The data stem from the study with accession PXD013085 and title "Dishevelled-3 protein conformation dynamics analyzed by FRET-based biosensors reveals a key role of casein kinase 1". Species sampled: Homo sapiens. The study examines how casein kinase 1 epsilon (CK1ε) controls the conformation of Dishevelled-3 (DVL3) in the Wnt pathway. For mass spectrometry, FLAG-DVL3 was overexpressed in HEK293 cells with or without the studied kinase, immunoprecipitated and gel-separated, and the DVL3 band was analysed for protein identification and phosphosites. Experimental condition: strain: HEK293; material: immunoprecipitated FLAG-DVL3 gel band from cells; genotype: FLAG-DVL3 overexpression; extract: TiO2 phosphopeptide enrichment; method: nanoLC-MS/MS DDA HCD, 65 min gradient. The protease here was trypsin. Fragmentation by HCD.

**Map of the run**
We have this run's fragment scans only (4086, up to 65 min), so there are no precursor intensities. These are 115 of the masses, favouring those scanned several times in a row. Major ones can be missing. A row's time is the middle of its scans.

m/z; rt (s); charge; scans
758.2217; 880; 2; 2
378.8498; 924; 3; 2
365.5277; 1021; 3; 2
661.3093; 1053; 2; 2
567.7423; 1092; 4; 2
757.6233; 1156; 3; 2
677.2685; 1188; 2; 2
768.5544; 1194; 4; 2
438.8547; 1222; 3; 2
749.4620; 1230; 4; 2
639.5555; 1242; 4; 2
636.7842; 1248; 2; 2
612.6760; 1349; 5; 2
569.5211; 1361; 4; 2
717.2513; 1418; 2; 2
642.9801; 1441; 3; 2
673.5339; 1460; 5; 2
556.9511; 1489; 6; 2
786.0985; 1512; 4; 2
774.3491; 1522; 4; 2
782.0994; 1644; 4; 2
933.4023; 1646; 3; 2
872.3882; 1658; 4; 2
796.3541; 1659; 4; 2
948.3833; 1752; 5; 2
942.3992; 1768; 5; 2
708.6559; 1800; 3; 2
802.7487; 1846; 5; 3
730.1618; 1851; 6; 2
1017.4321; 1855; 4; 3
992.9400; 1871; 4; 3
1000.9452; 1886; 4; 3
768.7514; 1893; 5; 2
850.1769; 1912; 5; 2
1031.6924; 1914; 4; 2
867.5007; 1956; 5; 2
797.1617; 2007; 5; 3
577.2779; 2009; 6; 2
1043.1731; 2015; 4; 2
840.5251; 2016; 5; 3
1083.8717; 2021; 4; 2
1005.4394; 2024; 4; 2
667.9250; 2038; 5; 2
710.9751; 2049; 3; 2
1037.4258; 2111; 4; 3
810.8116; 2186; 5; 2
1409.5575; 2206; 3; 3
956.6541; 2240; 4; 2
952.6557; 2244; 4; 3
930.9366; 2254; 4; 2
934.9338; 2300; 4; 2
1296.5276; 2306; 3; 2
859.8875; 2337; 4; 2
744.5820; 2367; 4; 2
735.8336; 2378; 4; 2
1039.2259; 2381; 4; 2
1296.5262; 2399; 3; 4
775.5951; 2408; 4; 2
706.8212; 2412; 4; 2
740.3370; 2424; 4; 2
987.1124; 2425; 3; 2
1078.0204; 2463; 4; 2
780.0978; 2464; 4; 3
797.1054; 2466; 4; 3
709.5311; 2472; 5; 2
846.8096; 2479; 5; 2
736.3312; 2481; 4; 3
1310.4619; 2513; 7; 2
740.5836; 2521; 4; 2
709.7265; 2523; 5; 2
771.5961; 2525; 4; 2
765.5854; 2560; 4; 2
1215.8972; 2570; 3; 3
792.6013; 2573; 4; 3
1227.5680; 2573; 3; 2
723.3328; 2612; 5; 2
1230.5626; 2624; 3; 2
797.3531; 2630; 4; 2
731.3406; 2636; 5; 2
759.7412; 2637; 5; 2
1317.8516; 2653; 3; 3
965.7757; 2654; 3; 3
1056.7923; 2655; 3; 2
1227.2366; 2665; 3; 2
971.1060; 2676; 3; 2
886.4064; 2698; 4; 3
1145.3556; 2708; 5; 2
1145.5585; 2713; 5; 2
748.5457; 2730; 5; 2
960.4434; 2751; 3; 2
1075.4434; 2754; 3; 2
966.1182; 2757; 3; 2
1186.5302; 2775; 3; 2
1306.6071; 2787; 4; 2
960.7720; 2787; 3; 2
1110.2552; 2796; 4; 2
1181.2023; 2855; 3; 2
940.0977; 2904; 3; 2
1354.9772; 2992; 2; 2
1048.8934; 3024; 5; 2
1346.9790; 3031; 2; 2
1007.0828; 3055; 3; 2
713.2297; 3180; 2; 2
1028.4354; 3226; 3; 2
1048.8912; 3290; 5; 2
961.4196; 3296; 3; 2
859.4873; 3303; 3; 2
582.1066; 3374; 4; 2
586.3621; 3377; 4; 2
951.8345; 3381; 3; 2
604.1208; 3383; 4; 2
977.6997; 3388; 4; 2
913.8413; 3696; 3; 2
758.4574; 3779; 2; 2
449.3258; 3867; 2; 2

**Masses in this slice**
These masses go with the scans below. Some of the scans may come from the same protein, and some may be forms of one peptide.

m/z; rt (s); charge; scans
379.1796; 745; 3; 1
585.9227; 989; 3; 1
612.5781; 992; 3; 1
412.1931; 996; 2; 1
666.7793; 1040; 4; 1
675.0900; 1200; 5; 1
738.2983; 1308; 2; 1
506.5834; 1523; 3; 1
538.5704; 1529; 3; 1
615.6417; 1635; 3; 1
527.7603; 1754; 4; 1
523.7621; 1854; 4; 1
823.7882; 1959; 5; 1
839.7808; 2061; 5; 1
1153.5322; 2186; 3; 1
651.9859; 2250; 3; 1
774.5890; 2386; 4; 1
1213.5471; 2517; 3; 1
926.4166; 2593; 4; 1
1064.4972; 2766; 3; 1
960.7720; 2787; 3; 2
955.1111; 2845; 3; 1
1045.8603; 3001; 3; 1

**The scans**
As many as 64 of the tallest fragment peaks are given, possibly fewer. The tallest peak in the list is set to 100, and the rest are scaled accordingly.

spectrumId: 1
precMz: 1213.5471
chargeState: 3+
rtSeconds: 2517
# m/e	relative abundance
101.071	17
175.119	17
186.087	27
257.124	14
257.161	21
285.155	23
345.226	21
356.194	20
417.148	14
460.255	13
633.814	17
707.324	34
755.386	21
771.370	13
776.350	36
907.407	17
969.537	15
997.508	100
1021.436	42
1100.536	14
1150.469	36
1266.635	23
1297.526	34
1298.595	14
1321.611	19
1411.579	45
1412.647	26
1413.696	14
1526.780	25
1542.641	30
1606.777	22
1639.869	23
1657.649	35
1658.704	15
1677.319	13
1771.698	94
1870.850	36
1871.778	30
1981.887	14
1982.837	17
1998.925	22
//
Match: GGAVAADGRIEPGDM[Oxidation]LLQVNDMNFENMSNDDAVR isolated at M+1, probability 90%; else GGAVAADGRIEP[Oxidation]GDMLLQVNDMNFENMSNDDAVR isolated at M+1, probability 5%
Protein: Segment polarity protein dishevelled homolog DVL-2 (DVL2, O14641)
Annotated peaks under the best match:
- 101.07: imm(Q)
- 175.12: y1
- 186.09: b3
- 257.16: y2-NH3
- 285.16: b4
- 345.23: y3
- 356.19: b5
- 460.26: y4
- 633.81: b14(2+)
- 707.32: b15(2+)
- 755.39: b9
- 776.35: y7
- 907.41: y8
- 997.51: b11
- 1021.44: y9
- 1150.47: y10
- 1297.53: y11
- 1411.58: y12
- 1542.64: y13
- 1657.65: y14
- 1771.70: y15

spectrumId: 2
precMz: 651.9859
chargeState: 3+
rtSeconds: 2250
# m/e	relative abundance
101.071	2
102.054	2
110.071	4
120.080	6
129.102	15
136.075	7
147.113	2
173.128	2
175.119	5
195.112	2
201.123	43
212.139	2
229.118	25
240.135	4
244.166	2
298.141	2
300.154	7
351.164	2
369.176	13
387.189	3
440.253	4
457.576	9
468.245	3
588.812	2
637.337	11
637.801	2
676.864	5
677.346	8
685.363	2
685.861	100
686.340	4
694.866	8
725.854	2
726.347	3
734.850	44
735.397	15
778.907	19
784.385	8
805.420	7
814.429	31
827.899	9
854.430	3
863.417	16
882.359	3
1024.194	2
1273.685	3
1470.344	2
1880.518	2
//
Match: DLASVPPELTASRQS[Phospho]FR, probability 40%; else DLASVPPELTAS[Phospho]RQSFR, probability 30%; else DLASVPPELT[Phospho]ASRQSFR, probability 15%
Protein: Segment polarity protein dishevelled homolog DVL-3 (DVL3, Q92997)
Annotated peaks under the best match:
- 101.07: imm(Q)
- 102.05: imm(E)
- 120.08: imm(F)
- 175.12: y1
- 195.11: int. PP
- 201.12: a2
- 229.12: b2
- 300.15: b3
- 369.18: b4-H2O
- 387.19: b4
- 468.25: b5-H2O
- 588.81: y10-H3PO4(2+)
- 637.34: y11-H3PO4(2+)
- 637.80: y10(2+)
- 685.86: y12-H3PO4(2+)
- 725.85: y12-H2O(2+)
- 726.35: y12-NH3(2+)
- 734.85: y12(2+)
- 735.40: y13-H3PO4(2+)
- 778.91: y14-H3PO4(2+)
- 784.39: y13(2+)
- 814.43: y15-H3PO4(2+)
- 827.90: y14(2+)
- 863.42: y15(2+)

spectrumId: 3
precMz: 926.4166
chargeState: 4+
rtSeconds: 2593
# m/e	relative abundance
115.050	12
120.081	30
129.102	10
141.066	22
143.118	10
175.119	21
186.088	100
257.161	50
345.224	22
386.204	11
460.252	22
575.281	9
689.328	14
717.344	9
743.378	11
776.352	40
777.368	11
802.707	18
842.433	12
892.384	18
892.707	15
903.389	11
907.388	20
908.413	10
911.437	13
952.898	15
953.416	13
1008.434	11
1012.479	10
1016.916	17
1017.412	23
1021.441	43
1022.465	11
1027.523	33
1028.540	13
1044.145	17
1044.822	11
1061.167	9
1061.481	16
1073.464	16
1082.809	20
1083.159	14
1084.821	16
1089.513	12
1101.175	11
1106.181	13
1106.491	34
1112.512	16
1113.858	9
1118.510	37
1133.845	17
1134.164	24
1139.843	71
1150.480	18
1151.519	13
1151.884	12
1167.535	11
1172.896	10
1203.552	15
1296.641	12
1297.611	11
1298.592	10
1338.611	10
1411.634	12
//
Match: GGAVAADGRIEPGDMLLQVNDMNFENMS[Phospho]NDDAVR isolated at M+1, probability 45%; else GGAVAADGRIEPGDMLLQVNDMN[Deamidated]FENMS[Phospho]NDDAVR, probability 5%
Protein: Segment polarity protein dishevelled homolog DVL-2 (DVL2, O14641), if the peptide is right
Annotated peaks under the best match:
- 115.05: b2
- 120.08: imm(F)
- 175.12: y1
- 186.09: b3
- 257.16: y2-NH3
- 345.22: y3
- 460.25: y4
- 575.28: y5
- 689.33: y6

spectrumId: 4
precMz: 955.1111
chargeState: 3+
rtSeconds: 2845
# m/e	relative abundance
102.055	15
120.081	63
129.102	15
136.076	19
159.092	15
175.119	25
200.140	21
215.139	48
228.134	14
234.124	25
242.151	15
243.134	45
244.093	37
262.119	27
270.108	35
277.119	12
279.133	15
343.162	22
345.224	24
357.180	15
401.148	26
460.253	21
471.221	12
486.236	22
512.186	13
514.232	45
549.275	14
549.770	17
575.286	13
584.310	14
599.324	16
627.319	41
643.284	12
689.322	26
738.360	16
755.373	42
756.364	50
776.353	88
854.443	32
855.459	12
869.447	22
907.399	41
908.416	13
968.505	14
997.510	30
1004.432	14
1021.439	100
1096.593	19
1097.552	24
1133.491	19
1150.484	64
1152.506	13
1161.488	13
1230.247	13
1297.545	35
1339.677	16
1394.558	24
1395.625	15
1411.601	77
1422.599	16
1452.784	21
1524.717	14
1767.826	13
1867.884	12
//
Match: IEPGDMLLQVNEINFENMSNDDAVR, probability 99%
Protein: Segment polarity protein dishevelled homolog DVL-3 (DVL3, Q92997)
Annotated peaks:
- 102.06: imm(E)
- 120.08: imm(F)
- 175.12: y1
- 200.14: int. QV-CO
- 215.14: a2
- 228.13: int. QV
- 234.12: int. NF-CO
- 242.15: int. LQ
- 243.13: b2
- 244.09: int. NE
- 262.12: int. NF
- 270.11: int. PGD
- 277.12: int. FE
- 279.13: y5-H2O(2+)
- 343.16: int. VNE
- 345.22: y3
- 357.18: int. NEI
- 401.15: int. PGDM
- 460.25: y4
- 471.22: int. QVNE
- 514.23: int. PGDML
- 575.29: y5
- 627.32: int. PGDMLL
- 643.28: b6
- 689.32: y6
- 738.36: b7-H2O
- 756.36: b7
- 776.35: y7
- 869.45: b8
- 907.40: y8
- 997.51: b9
- 1021.44: y9
- 1150.48: y10
- 1297.55: y11
- 1339.68: b12
- 1394.56: y12-NH3
- 1411.60: y12

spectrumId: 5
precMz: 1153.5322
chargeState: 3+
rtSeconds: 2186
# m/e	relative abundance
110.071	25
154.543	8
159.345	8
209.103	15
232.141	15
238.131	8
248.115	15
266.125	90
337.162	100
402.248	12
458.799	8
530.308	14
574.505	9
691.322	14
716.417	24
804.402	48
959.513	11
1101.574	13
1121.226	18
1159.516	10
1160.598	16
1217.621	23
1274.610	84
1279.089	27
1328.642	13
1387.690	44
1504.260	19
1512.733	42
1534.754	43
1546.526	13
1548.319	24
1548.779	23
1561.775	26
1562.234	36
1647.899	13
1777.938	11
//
Match: GAHAPQELPQAKGS[Phospho]DDELFLGGSNQDSVQGLGR, probability 90%
Protein: Hypermethylated in cancer 2 protein (HIC2, Q96JB3)
Annotated peaks:
- 110.07: imm(H)
- 209.10: int. AH
- 232.14: y2
- 238.13: a3
- 248.12: b3-H2O
- 266.13: b3
- 337.16: b4
- 402.25: y4
- 530.31: y5
- 691.32: b7
- 716.42: y7
- 804.40: b8
- 1274.61: y13
- 1387.69: y14
- 1512.73: y29-H3PO4(2+)
- 1534.75: y15

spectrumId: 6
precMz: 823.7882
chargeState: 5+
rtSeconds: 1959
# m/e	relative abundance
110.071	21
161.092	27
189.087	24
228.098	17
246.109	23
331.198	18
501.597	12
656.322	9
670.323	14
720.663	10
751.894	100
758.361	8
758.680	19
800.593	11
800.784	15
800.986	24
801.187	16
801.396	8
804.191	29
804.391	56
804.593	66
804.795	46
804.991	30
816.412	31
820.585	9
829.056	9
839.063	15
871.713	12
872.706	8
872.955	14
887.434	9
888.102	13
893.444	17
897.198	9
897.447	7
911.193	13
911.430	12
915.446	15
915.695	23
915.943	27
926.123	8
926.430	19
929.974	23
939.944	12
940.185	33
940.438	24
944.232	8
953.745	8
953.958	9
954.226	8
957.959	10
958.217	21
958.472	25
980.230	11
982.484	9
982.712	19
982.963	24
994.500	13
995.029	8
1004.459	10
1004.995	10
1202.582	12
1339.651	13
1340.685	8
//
Match: TSGIGDSRPPSFHPNVS[Phospho]SSHENLEPETETESVVSLRR, probability 35%; else TSGIGDSRPPSFHPNVSS[Phospho]SHENLEPETETESVVSLRR, probability 30%; else TSGIGDSRPPSFHPNVSSS[Phospho]HENLEPETETESVVSLRR, probability 25%
Protein: Segment polarity protein dishevelled homolog DVL-2 (DVL2, O14641)
Annotated peaks under the best match:
- 110.07: imm(H)
- 161.09: a2
- 189.09: b2
- 228.10: b3-H2O
- 246.11: b3
- 501.60: y13(3+)
- 670.32: b13(2+)
- 751.89: y13(2+)
- 804.19: precursor-H3PO4(5+)
- 804.39: precursor-H3PO4(5+) iso1
- 804.59: precursor-H3PO4(5+) iso2
- 804.80: precursor-H3PO4(5+) iso3
- 816.41: y14(2+)
- 871.71: b24(3+)
- 872.96: y15(2+)
- 929.97: y16(2+)
- 994.50: y17(2+)
- 1202.58: b12
- 1339.65: b13

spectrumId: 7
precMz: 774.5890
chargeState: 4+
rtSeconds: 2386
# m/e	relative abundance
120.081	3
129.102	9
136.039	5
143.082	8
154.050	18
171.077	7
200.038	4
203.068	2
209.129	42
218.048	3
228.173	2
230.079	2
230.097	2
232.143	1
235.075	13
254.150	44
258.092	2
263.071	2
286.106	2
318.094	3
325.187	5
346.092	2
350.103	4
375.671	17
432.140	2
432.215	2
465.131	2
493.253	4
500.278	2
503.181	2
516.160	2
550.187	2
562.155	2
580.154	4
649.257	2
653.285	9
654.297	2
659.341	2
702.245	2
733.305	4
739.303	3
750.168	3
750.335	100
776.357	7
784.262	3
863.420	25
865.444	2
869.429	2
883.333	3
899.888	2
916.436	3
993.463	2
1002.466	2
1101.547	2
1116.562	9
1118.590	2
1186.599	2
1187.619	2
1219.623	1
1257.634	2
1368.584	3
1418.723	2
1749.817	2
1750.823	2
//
Match: SM[Oxidation]DQDFGVVKEEIS[Phospho]DDNARLPC[Carbamidomethyl]FNGR, probability 90%
Protein: Segment polarity protein dishevelled homolog DVL-2 (DVL2, O14641)
Annotated peaks:
- 120.08: imm(F)
- 171.08: b2-CH4SO
- 228.17: int. VK
- 230.08: int. DN
- 230.10: int. PC[Carbamidomethyl]-CO
- 232.14: y2
- 235.08: b2
- 258.09: int. PC[Carbamidomethyl]
- 263.07: int. M[Oxidation]D
- 286.11: b3-CH4SO
- 350.10: b3
- 375.67: y6(2+)
- 432.22: y7(2+)
- 493.25: y4
- 653.29: y5
- 733.31: y6-NH3
- 750.34: y6
- 863.42: y7

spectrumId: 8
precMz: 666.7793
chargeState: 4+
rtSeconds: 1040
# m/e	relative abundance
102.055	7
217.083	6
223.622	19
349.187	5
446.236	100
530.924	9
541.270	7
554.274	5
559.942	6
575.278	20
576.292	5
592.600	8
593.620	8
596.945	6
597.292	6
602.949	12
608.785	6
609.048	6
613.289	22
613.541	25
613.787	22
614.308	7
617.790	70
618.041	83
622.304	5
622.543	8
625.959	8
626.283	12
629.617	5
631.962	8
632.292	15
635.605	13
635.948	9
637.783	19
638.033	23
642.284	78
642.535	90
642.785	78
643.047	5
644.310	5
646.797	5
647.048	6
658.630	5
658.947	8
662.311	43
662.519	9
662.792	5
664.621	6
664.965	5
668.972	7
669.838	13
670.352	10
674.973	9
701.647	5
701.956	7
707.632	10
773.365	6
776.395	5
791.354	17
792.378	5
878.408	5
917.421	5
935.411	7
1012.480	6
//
Match: TGRPEERAPESKS[Phospho]GS[Phospho]GSESEPSSR, probability 35%; else TGRPEERAPESKSGS[Phospho]GS[Phospho]ESEPSSR, probability 15%; else TGRPEERAPES[Phospho]KS[Phospho]GSGSESEPSSR, probability 10%; else TGRPEERAPES[Phospho]KSGS[Phospho]GSESEPSSR, probability 10%
Protein: Segment polarity protein dishevelled homolog DVL-2 (DVL2, O14641), if the peptide is right
Annotated peaks under the best match:
- 102.06: imm(E)
- 223.62: y4(2+)
- 349.19: y3
- 446.24: y4
- 541.27: b5
- 575.28: y5
- 642.28: precursor-H3PO4(4+)
- 642.54: precursor-H3PO4(4+) iso1
- 642.79: precursor-H3PO4(4+) iso2
- 662.31: y6
- 662.52: precursor-NH3(4+)
- 669.84: b12(2+)
- 791.35: y7
- 935.41: y9

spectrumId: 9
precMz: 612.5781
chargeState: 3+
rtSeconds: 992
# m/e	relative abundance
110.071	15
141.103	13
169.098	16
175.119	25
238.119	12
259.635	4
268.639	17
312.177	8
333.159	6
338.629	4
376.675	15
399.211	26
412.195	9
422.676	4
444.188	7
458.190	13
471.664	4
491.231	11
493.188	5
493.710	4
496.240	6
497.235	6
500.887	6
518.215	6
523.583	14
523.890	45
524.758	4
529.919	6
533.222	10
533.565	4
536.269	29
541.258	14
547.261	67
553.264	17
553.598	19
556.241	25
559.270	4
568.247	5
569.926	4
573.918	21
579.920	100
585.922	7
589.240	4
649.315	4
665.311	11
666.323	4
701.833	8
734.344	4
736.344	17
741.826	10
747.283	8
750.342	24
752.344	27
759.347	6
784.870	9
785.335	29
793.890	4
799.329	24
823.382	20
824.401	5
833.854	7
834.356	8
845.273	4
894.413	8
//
Match: APS[Phospho]ERS[Phospho]GPAASEHSHR, probability 99%
Protein: Segment polarity protein dishevelled homolog DVL-3 (DVL3, Q92997)
Annotated peaks:
- 110.07: imm(H)
- 141.10: a2
- 169.10: b2
- 175.12: y1
- 238.12: b3-H3PO4
- 259.64: y4-H2O(2+)
- 268.64: y4(2+)
- 312.18: y2
- 333.16: y5(2+)
- 376.68: y6(2+)
- 399.21: y3
- 412.20: y7(2+)
- 422.68: b8-H3PO4(2+)
- 458.19: b9-H3PO4(2+)
- 471.66: b8(2+)
- 493.71: b10-H3PO4(2+)
- 496.24: y9(2+)
- 500.89: y13(3+)
- 536.27: y4
- 579.92: precursor-H3PO4(3+)
- 665.31: y5
- 701.83: y13-H3PO4(2+)
- 747.28: b7-H3PO4
- 752.34: y6
- 785.34: y14-H3PO4(2+)
- 823.38: y7
- 833.85: y15-H3PO4(2+)
- 834.36: y15-H3PO4(2+) iso1
- 894.41: y8

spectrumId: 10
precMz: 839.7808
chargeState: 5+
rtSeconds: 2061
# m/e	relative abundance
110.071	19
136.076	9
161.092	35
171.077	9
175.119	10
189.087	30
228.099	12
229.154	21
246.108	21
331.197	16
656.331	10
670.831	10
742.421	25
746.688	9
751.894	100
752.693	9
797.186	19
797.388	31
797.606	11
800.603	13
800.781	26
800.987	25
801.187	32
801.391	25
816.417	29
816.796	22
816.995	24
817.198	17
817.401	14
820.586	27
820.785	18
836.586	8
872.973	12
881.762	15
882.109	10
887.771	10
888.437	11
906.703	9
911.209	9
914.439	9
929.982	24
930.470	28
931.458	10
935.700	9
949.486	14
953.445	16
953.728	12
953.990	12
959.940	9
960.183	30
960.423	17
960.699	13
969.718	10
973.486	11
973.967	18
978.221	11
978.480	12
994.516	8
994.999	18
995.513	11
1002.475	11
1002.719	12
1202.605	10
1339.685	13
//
Match: TSGIGDS[Phospho]RPPS[Phospho]FHPNVSSSHENLEPETETESVVSLRR, probability 5%; else TSGIGDS[Phospho]RPPSFHPNVSS[Phospho]SHENLEPETETESVVSLRR, probability 5%; else TSGIGDS[Phospho]RPPSFHPNVS[Phospho]SSHENLEPETETESVVSLRR, probability 5%; else TSGIGDS[Phospho]RPPSFHPNVSSS[Phospho]HENLEPETETESVVSLRR, probability 5%
Protein: Segment polarity protein dishevelled homolog DVL-2 (DVL2, O14641), if the peptide is right
Annotated peaks under the best match:
- 110.07: imm(H)
- 161.09: a2
- 171.08: b2-H2O
- 175.12: y1
- 189.09: b2
- 228.10: b3-H2O
- 246.11: b3
- 751.89: y13(2+)
- 816.42: y14(2+)
- 929.98: y16(2+)

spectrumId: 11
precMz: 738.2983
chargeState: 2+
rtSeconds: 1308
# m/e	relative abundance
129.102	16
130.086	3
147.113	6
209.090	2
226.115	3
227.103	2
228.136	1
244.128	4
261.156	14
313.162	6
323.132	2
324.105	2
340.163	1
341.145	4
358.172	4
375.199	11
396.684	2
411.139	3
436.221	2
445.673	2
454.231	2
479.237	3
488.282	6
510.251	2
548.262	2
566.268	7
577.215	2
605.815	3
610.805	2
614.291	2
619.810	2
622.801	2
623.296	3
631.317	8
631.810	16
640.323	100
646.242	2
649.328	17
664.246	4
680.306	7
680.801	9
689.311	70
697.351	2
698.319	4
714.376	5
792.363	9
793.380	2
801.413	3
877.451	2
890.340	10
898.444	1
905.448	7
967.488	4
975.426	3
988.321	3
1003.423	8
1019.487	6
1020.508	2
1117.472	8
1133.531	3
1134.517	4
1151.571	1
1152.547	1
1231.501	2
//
Match: S[Phospho]RSPS[Phospho]SPELNNK, probability 70%; else SRS[Phospho]PS[Phospho]SPELNNK, probability 15%; else S[Phospho]RSPSS[Phospho]PELNNK, probability 5%
Protein: Serine/arginine repetitive matrix protein 2 (SRRM2, Q9UQ35)
Annotated peaks under the best match:
- 129.10: y1-H2O
- 130.09: y1-NH3
- 147.11: y1
- 209.09: int. PE-H2O
- 227.10: int. PE
- 228.14: int. LN
- 244.13: y2-NH3
- 261.16: y2
- 313.16: b3-H3PO4
- 324.11: b2
- 358.17: y3-NH3
- 375.20: y3
- 411.14: b3
- 445.67: b8-H3PO4(2+)
- 454.23: int. PELN
- 488.28: y4
- 577.22: b5-H3PO4
- 605.82: y11-H3PO4(2+)
- 664.25: b6-H3PO4
- 689.31: precursor-H3PO4(2+)
- 697.35: y6-NH3
- 714.38: y6
- 801.41: y7
- 890.34: b8-H3PO4
- 967.49: y9-H3PO4
- 988.32: b8
- 1003.42: b9-H3PO4
- 1117.47: b10-H3PO4
- 1231.50: b11-H3PO4

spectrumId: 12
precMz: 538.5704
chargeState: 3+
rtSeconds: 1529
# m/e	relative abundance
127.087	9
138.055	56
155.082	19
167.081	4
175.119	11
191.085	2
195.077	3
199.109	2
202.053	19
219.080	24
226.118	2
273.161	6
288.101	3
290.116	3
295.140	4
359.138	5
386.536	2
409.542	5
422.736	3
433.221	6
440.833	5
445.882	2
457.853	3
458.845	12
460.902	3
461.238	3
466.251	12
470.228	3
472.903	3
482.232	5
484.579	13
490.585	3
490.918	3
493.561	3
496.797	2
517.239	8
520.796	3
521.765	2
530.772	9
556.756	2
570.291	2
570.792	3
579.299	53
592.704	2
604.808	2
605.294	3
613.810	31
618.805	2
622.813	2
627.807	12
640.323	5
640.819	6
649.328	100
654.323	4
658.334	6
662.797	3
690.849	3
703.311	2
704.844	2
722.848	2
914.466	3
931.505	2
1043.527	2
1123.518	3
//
Match: AM[Oxidation]AS[Phospho]PESGLEVRDR, probability 99%
Protein: Segment polarity protein dishevelled homolog DVL-3 (DVL3, Q92997)
Annotated peaks:
- 155.08: b2-CH4SO
- 175.12: y1
- 191.09: a2
- 219.08: b2
- 226.12: b3-CH4SO
- 273.16: y4(2+)
- 290.12: b3
- 359.14: b4-H3PO4
- 422.74: y7(2+)
- 466.25: y8(2+)
- 517.24: precursor-CH4SO(3+)
- 521.77: y9-H2O(2+)
- 530.77: y9(2+)
- 570.29: y10-H2O(2+)
- 570.79: y10-NH3(2+)
- 579.30: y10(2+)
- 613.81: y11-H3PO4(2+)
- 649.33: y12-H3PO4(2+)
- 722.85: y13-H3PO4(2+)
- 914.47: y8-NH3
- 931.51: y8

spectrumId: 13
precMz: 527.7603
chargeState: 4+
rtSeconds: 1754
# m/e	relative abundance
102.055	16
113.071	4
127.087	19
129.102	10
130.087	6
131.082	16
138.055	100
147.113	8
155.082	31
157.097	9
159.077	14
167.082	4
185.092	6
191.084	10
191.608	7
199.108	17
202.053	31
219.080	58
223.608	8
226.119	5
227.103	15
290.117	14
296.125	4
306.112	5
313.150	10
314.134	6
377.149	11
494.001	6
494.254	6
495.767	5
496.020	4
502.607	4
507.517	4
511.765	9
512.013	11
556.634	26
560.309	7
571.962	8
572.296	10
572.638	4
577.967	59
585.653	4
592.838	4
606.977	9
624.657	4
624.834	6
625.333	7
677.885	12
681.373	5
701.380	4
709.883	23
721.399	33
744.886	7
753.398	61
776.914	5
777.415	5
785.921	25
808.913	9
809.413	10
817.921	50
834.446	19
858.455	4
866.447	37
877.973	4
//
Match: AM[Oxidation]ASPESGLEVRDRM[Oxidation]WLK, probability 98%
Protein: Segment polarity protein dishevelled homolog DVL-3 (DVL3, Q92997)
Annotated peaks:
- 102.06: imm(E)
- 129.10: y1-H2O
- 130.09: y1-NH3
- 131.08: int. AS-CO
- 147.11: y1
- 155.08: b2-CH4SO
- 157.10: int. SP-CO
- 159.08: int. AS
- 167.08: int. SP-H2O
- 185.09: int. SP
- 191.08: a2
- 199.11: int. PE-CO
- 219.08: b2
- 226.12: b3-CH4SO
- 227.10: int. PE
- 290.12: b3
- 296.13: int. SPE-H2O
- 306.11: int. M[Oxidation]AS
- 313.15: b4-CH4SO
- 314.13: int. SPE
- 377.15: b4
- 511.77: precursor-CH4SO(4+)
- 512.01: precursor-CH4SO(4+) iso1
- 560.31: y8(2+)
- 577.97: y14(3+)
- 606.98: y15(3+)
- 624.83: y9(2+)
- 625.33: y9(2+) iso1
- 677.89: y11-CH4SO(2+)
- 681.37: y10(2+)
- 709.88: y11(2+)
- 721.40: y12-CH4SO(2+)
- 744.89: y12-NH3(2+)
- 753.40: y12(2+)
- 785.92: y13-CH4SO(2+)
- 808.91: y13-H2O(2+)
- 809.41: y13-NH3(2+)
- 817.92: y13(2+)
- 834.45: y14-CH4SO(2+)
- 866.45: y14(2+)

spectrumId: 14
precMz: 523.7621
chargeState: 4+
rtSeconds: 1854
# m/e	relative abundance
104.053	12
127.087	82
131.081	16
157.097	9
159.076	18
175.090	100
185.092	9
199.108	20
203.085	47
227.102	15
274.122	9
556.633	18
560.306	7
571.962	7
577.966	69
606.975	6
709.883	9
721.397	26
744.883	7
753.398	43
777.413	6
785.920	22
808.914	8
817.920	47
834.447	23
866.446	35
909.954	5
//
Compared with scan 13, this peptide measures about 15.99 Da lighter. The peaks in common include that scan's y8(2+), y11(2+), y12(2+), y13(2+), y14(2+), y14(3+) and y15(3+). Moved by the same mass: that scan's b2 to 203.09, b3 to 274.12.
Match: AMASPESGLEVRDRM[Oxidation]WLK, probability 90%
Protein: Segment polarity protein dishevelled homolog DVL-3 (DVL3, Q92997)
Annotated peaks:
- 104.05: imm(M)
- 131.08: int. AS-CO
- 157.10: int. SP-CO
- 159.08: int. AS
- 175.09: a2
- 185.09: int. SP
- 199.11: int. PE-CO
- 203.09: b2
- 227.10: int. PE
- 274.12: b3
- 560.31: y8(2+)
- 577.97: y14(3+)
- 606.98: y15(3+)
- 709.88: y11(2+)
- 721.40: y12-CH4SO(2+)
- 744.88: y12-NH3(2+)
- 753.40: y12(2+)
- 785.92: y13-CH4SO(2+)
- 808.91: y13-H2O(2+)
- 817.92: y13(2+)
- 834.45: y14-CH4SO(2+)
- 866.45: y14(2+)
- 909.95: y15(2+)

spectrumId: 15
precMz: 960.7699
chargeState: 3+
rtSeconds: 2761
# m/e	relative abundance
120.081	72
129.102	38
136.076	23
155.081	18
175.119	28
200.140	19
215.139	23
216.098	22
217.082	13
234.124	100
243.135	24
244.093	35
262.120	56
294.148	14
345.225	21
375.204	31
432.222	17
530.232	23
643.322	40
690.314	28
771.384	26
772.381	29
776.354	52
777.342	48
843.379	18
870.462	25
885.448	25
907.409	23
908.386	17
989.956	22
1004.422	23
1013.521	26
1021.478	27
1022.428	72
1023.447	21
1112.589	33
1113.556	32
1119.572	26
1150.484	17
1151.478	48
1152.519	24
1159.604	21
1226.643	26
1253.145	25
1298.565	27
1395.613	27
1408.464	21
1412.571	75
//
Compared with scan 4, the neutral mass is about 16.98 Da heavier. The peaks in common include scan 4's b2, y1 and y3.
Match: IEPGDM[Oxidation]LLQVNEINFENMSN[Deamidated]DDAVR, probability 65%; else IEP[Oxidation]GDMLLQVNEINFENMSN[Deamidated]DDAVR, probability 20%
Protein: Segment polarity protein dishevelled homolog DVL-3 (DVL3, Q92997)
Annotated peaks under the best match:
- 120.08: imm(F)
- 175.12: y1
- 215.14: a2
- 243.14: b2
- 345.23: y3
- 375.20: int. INF
- 530.23: int. PGDM[Oxidation]L
- 690.31: y6
- 777.34: y7
- 885.45: b8
- 908.39: y8
- 1004.42: y9-H2O
- 1013.52: b9
- 1022.43: y9
- 1112.59: b10
- 1151.48: y10
- 1298.57: y11
- 1412.57: y12

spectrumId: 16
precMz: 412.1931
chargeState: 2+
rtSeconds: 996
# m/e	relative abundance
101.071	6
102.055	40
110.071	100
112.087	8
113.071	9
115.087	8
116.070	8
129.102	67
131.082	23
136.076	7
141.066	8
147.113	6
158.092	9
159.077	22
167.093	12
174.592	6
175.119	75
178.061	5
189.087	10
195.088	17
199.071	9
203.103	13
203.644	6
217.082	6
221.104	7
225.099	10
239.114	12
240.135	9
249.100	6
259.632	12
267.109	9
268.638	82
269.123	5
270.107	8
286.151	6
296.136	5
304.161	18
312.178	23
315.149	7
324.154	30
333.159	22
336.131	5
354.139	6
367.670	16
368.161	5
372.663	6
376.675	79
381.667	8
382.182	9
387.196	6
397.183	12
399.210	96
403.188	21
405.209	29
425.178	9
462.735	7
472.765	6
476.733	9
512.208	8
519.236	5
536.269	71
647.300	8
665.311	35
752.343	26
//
Against scan 9, this peptide measures about 1012.34 Da lighter. Recurring here: that scan's y2, y3, y4, y4(2+), y5, y5(2+), y6 and y6(2+).
Match: ASEHSHR, probability 99%
Protein: Segment polarity protein dishevelled homolog DVL-3 (DVL3, Q92997)
Annotated peaks:
- 102.06: imm(E)
- 110.07: imm(H)
- 112.09: imm(R-NH3)
- 131.08: a2
- 141.07: b2-H2O
- 158.09: y1-NH3
- 159.08: b2
- 175.12: y1
- 189.09: int. SE-CO
- 199.07: int. SE-H2O
- 217.08: int. SE
- 225.10: int. HS
- 239.11: int. EH-CO
- 249.10: int. EH-H2O
- 259.63: y4-H2O(2+)
- 267.11: int. EH
- 268.64: y4(2+)
- 270.11: b3-H2O
- 312.18: y2
- 324.15: y5-H2O(2+)
- 333.16: y5(2+)
- 336.13: int. SEH-H2O
- 354.14: int. SEH
- 367.67: y6-H2O(2+)
- 368.16: y6-NH3(2+)
- 376.68: y6(2+)
- 382.18: y3-NH3
- 397.18: a4
- 399.21: y3
- 403.19: precursor-H2O(2+)
- 425.18: b4
- 512.21: b5
- 536.27: y4
- 647.30: y5-H2O
- 665.31: y5
- 752.34: y6

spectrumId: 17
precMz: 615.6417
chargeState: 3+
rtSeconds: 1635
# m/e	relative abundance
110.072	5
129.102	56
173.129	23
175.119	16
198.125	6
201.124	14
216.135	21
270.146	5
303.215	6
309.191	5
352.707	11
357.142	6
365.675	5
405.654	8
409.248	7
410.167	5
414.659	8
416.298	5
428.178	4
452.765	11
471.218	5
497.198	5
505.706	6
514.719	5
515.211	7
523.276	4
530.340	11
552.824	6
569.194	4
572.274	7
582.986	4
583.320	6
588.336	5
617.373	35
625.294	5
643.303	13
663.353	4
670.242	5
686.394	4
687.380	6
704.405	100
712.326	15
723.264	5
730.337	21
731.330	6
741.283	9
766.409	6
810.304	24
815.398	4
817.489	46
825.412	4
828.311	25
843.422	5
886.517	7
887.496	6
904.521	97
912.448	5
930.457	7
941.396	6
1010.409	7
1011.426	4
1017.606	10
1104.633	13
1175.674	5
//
Match: SKS[Phospho]DATASISLSSNLKR, probability 98%
Protein: Isoform 2 of Phosphatidylinositol 4-kinase beta (PI4KB, Q9UBF8-2) (or a close relative)
Annotated peaks:
- 173.13: int. SI-CO
- 175.12: y1
- 198.13: b2-H2O
- 201.12: int. SI
- 216.14: b2
- 303.22: y2
- 309.19: y5(2+)
- 352.71: y6(2+)
- 365.68: b8-H3PO4(2+)
- 405.65: b8-H2O(2+)
- 409.25: y7(2+)
- 414.66: b8(2+)
- 416.30: y3
- 452.77: y8(2+)
- 471.22: b5-H3PO4
- 505.71: b10-H2O(2+)
- 514.72: b10(2+)
- 530.34: y4
- 552.82: y10(2+)
- 569.19: b5
- 572.27: b6-H3PO4
- 582.99: precursor-H3PO4(3+)
- 583.32: precursor-H3PO4(3+) iso1
- 588.34: y11(2+)
- 617.37: y5
- 643.30: b7-H3PO4
- 670.24: b6
- 686.39: y6-H2O
- 687.38: y6-NH3
- 704.41: y6
- 723.26: b7-H2O
- 730.34: b8-H3PO4
- 741.28: b7
- 766.41: y15-H3PO4(2+)
- 810.30: b8-H2O
- 815.40: y15(2+)
- 817.49: y7
- 828.31: b8
- 843.42: b9-H3PO4
- 886.52: y8-H2O
- 887.50: y8-NH3
- 904.52: y8
- 930.46: b10-H3PO4
- 941.40: b9
- 1010.41: b10-H2O
- 1017.61: y9
- 1104.63: y10
- 1175.67: y11

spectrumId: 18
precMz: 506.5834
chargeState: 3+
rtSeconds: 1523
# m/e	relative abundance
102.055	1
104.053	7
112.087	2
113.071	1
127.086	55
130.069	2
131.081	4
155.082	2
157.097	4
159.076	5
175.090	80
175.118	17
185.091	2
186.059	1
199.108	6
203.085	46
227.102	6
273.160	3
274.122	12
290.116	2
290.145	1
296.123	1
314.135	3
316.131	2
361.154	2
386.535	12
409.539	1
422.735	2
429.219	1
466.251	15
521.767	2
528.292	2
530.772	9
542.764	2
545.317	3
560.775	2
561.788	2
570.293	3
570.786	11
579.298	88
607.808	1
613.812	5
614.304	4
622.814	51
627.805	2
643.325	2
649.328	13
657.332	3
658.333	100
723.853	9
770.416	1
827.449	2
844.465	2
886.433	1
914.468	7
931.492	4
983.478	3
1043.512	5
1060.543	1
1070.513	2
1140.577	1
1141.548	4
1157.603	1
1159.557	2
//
Against scan 12, the neutral mass is about 95.96 Da lighter. Recurring here: that scan's y1, y4(2+), y7(2+), y8, y8(2+), y9(2+) and y10(2+).
Match: AMASPESGLEVRDR, probability 99%
Protein: Segment polarity protein dishevelled homolog DVL-3 (DVL3, Q92997)
Annotated peaks:
- 102.06: imm(E)
- 104.05: imm(M)
- 112.09: imm(R-NH3)
- 131.08: int. AS-CO
- 157.10: int. SP-CO
- 159.08: int. AS
- 175.09: a2
- 175.12: y1
- 185.09: int. SP
- 199.11: int. PE-CO
- 203.09: b2
- 227.10: int. PE
- 273.16: y4(2+)
- 274.12: b3
- 290.12: int. MAS
- 290.15: y2
- 296.12: int. SPE-H2O
- 314.14: int. SPE
- 361.15: b4
- 422.74: y7(2+)
- 429.22: y3-NH3
- 466.25: y8(2+)
- 521.77: y9-H2O(2+)
- 528.29: y4-NH3
- 530.77: y9(2+)
- 545.32: y4
- 570.29: y10-H2O(2+)
- 570.79: y10-NH3(2+)
- 579.30: y10(2+)
- 613.81: y11-H2O(2+)
- 614.30: y11-NH3(2+)
- 622.81: y11(2+)
- 649.33: y12-H2O(2+)
- 657.33: y5-NH3
- 658.33: y12(2+)
- 723.85: y13(2+)
- 770.42: y6-NH3
- 844.47: y7
- 914.47: y8-NH3
- 931.49: y8
- 1043.51: y9-NH3
- 1060.54: y9

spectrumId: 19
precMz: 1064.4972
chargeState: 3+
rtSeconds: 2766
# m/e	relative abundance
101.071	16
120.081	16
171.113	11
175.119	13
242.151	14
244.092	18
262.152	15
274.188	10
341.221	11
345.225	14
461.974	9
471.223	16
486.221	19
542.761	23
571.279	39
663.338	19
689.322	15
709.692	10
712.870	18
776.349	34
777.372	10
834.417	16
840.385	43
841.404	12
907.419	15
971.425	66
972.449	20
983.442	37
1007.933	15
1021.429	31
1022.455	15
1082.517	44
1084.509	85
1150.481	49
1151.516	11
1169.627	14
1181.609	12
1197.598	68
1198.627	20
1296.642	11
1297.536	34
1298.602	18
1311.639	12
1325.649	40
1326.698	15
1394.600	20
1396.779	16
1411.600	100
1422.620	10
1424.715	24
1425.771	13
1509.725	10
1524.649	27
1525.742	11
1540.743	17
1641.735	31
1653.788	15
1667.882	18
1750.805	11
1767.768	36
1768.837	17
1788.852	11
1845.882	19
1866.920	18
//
Compared with scan 4, the neutral mass is about 328.16 Da heavier. Recurring here: that scan's y1, y3, y6, y7, y9, y10, y11 and y12. Shifted by that mass: that scan's b2 to 571.28 (b5 here), b6 to 971.43 (b9 here), b7 to 1084.51 (b10 here), b8 to 1197.60 (b11 here), b9 to 1325.65 (b12 here).
Match: DGRIEPGDMLLQVNEINFENMSNDDAVR, probability 99%
Protein: Segment polarity protein dishevelled homolog DVL-3 (DVL3, Q92997)
Annotated peaks:
- 101.07: imm(Q)
- 120.08: imm(F)
- 171.11: int. AV
- 175.12: y1
- 242.15: int. LQ
- 244.09: int. NE
- 274.19: y2
- 341.22: int. LQV
- 345.23: y3
- 471.22: int. QVNE
- 486.22: b9(2+)
- 542.76: b10(2+)
- 571.28: b5
- 663.34: b12(2+)
- 689.32: y6
- 712.87: b13(2+)
- 776.35: y7
- 834.42: b15(2+)
- 840.39: b8
- 971.43: b9
- 1021.43: y9
- 1084.51: b10
- 1150.48: y10
- 1197.60: b11
- 1297.54: y11
- 1325.65: b12
- 1411.60: y12
- 1424.72: b13
- 1524.65: y13
- 1767.77: y15

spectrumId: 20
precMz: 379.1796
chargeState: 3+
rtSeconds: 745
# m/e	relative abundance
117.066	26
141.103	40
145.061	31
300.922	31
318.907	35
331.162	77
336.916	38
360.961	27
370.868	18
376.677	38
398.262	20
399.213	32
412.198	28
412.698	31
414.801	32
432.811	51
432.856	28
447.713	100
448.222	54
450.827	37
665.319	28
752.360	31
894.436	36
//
Relative to scan 16, this peptide measures about 312.15 Da heavier. Shared peaks include that scan's y3, y5 and y6(2+).
Match: SGPAASEHSHR, probability 99%
Protein: Segment polarity protein dishevelled homolog DVL-3 (DVL3, Q92997)
Annotated peaks:
- 117.07: a2
- 145.06: b2
- 331.16: y9(3+)
- 376.68: y6(2+)
- 399.21: y3
- 412.20: y7(2+)
- 447.71: y8(2+)
- 665.32: y5
- 894.44: y8

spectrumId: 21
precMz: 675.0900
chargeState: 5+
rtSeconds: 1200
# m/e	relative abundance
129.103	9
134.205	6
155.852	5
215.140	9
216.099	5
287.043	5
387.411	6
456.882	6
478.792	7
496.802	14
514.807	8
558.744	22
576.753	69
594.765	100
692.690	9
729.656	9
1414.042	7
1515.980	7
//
Match: no confident match

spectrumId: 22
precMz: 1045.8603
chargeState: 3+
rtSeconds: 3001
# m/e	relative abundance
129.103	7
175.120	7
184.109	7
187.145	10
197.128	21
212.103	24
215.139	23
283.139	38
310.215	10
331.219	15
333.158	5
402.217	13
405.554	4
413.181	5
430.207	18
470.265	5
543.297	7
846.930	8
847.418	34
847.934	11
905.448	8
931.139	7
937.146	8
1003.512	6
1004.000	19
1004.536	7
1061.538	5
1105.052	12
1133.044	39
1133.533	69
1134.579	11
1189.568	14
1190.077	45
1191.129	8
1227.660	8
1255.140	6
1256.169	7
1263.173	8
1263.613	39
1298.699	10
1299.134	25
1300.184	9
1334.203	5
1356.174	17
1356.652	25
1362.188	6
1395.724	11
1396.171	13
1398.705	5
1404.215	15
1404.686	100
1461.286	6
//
Match: ITIPNAFIGSDVVDWLYHN[Deamidated]VEGFTDRR, probability 75%
Protein: Segment polarity protein dishevelled homolog DVL-3 (DVL3, Q92997), if the peptide is right
Annotated peaks:
- 175.12: y1
- 184.11: int. PN-CO
- 187.15: a2
- 197.13: b2-H2O
- 212.10: int. PN
- 215.14: b2
- 283.14: int. PNA
- 310.22: b3-H2O
- 331.22: y2
- 333.16: int. NAF
- 430.21: int. PNAF
- 543.30: int. PNAFI
- 847.42: y13(2+)
- 1004.00: y16(2+)
- 1133.53: y19(2+)
- 1190.08: y20(2+)
- 1263.61: y21(2+)
- 1299.13: y22(2+)
- 1356.17: y23(2+)
- 1396.17: y24-NH3(2+)
- 1404.69: y24(2+)

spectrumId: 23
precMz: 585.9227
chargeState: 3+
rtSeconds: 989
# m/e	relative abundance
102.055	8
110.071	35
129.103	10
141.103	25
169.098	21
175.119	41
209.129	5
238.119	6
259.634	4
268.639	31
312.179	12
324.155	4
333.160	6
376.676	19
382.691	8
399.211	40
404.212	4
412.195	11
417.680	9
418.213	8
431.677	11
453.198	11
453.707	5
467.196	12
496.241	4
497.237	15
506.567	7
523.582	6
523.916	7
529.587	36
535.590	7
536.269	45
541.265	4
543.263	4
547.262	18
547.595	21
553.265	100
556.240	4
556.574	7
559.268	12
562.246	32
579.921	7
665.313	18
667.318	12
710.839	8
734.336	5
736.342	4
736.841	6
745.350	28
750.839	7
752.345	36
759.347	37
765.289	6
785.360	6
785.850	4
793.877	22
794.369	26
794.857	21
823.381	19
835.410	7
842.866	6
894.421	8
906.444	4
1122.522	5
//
Relative to scan 9, the neutral mass is about 79.97 Da lighter. Recurring here: scan 9's y5, y5(2+), y6, y6(2+), y7, y7(2+), y8 and y9(2+). Shifted by that mass, divided by the ion's charge: that scan's b8(2+) to 431.68.
Match: APS[Phospho]ERSGPAASEHSHR, probability 75%; else APSERS[Phospho]GPAASEHSHR, probability 25%
Protein: Segment polarity protein dishevelled homolog DVL-3 (DVL3, Q92997)
Annotated peaks under the best match:
- 102.06: imm(E)
- 110.07: imm(H)
- 141.10: a2
- 169.10: b2
- 175.12: y1
- 238.12: b3-H3PO4
- 259.63: y4-H2O(2+)
- 268.64: y4(2+)
- 312.18: y2
- 324.16: y5-H2O(2+)
- 333.16: y5(2+)
- 376.68: y6(2+)
- 382.69: b8-H3PO4(2+)
- 399.21: y3
- 412.20: y7(2+)
- 431.68: b8(2+)
- 467.20: b9(2+)
- 496.24: y9(2+)
- 497.24: b11-H3PO4(2+)
- 536.27: y4
- 553.27: precursor-H3PO4(3+)
- 562.25: y15(3+)
- 579.92: precursor-H2O(3+)
- 665.31: y5
- 667.32: b7-H3PO4
- 710.84: y13(2+)
- 734.34: y6-H2O
- 745.35: y14-H3PO4(2+)
- 752.35: y6
- 765.29: b7
- 793.88: y15-H3PO4(2+)
- 823.38: y7
- 835.41: b9-H3PO4
- 842.87: y15(2+)
- 894.42: y8
- 906.44: b10-H3PO4
- 1122.52: b12-H3PO4

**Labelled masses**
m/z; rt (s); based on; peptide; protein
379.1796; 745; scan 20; SGPAASEHSHR; DVL3
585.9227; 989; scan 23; APS[Phospho]ERSGPAASEHSHR (site uncertain); DVL3
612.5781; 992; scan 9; APS[Phospho]ERS[Phospho]GPAASEHSHR; DVL3
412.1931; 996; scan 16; ASEHSHR; DVL3
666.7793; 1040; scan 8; TGRPEERAPESKS[Phospho]GS[Phospho]GSESEPSSR (only a guess); DVL2, if the peptide is right
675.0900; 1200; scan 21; unassigned; -
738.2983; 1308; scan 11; S[Phospho]RSPS[Phospho]SPELNNK (site uncertain); SRRM2
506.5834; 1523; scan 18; AMASPESGLEVRDR; DVL3
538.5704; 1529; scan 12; AM[Oxidation]AS[Phospho]PESGLEVRDR; DVL3
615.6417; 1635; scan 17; SKS[Phospho]DATASISLSSNLKR; PI4KB (or a close relative)
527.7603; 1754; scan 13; AM[Oxidation]ASPESGLEVRDRM[Oxidation]WLK; DVL3
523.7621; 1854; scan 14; AMASPESGLEVRDRM[Oxidation]WLK; DVL3
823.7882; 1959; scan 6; TSGIGDSRPPSFHPNVS[Phospho]SSHENLEPETETESVVSLRR (site uncertain); DVL2
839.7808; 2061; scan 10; TSGIGDS[Phospho]RPPS[Phospho]FHPNVSSSHENLEPETETESVVSLRR (only a guess); DVL2, if the peptide is right
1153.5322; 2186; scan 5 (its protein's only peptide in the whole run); GAHAPQELPQAKGS[Phospho]DDELFLGGSNQDSVQGLGR; HIC2 (rests on one peptide)
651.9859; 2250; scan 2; DLASVPPELTASRQS[Phospho]FR (site uncertain); DVL3
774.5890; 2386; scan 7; SM[Oxidation]DQDFGVVKEEIS[Phospho]DDNARLPC[Carbamidomethyl]FNGR; DVL2
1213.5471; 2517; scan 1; GGAVAADGRIEPGDM[Oxidation]LLQVNDMNFENMSNDDAVR isolated at M+1 (site uncertain); DVL2
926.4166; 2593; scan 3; GGAVAADGRIEPGDMLLQVNDMNFENMS[Phospho]NDDAVR isolated at M+1 (only a guess); DVL2, if the peptide is right
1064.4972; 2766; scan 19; DGRIEPGDMLLQVNEINFENMSNDDAVR; DVL3
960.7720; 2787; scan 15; IEPGDM[Oxidation]LLQVNEINFENMSN[Deamidated]DDAVR (site uncertain); DVL3
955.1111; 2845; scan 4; IEPGDMLLQVNEINFENMSNDDAVR; DVL3
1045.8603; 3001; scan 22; ITIPNAFIGSDVVDWLYHN[Deamidated]VEGFTDRR (uncertain); DVL3, if the peptide is right

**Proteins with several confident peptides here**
- Scans 1, 6 and 7: 3 peptides of Segment polarity protein dishevelled homolog DVL-2 (DVL2, O14641). These scans cover residues 59-84, 125-161 and 302-335 of its 736 residues. Scans 3, 8 and 10 may belong here too.
- Scans 2, 4, 9, 12, 13, 14, 15, 16, 18, 19, 20 and 23: 8 peptides of Segment polarity protein dishevelled homolog DVL-3 (DVL3, Q92997). These scans cover residues 290-317, 418-435, 620-635 and 686-702 of its 716 residues. Scan 22 may belong here too.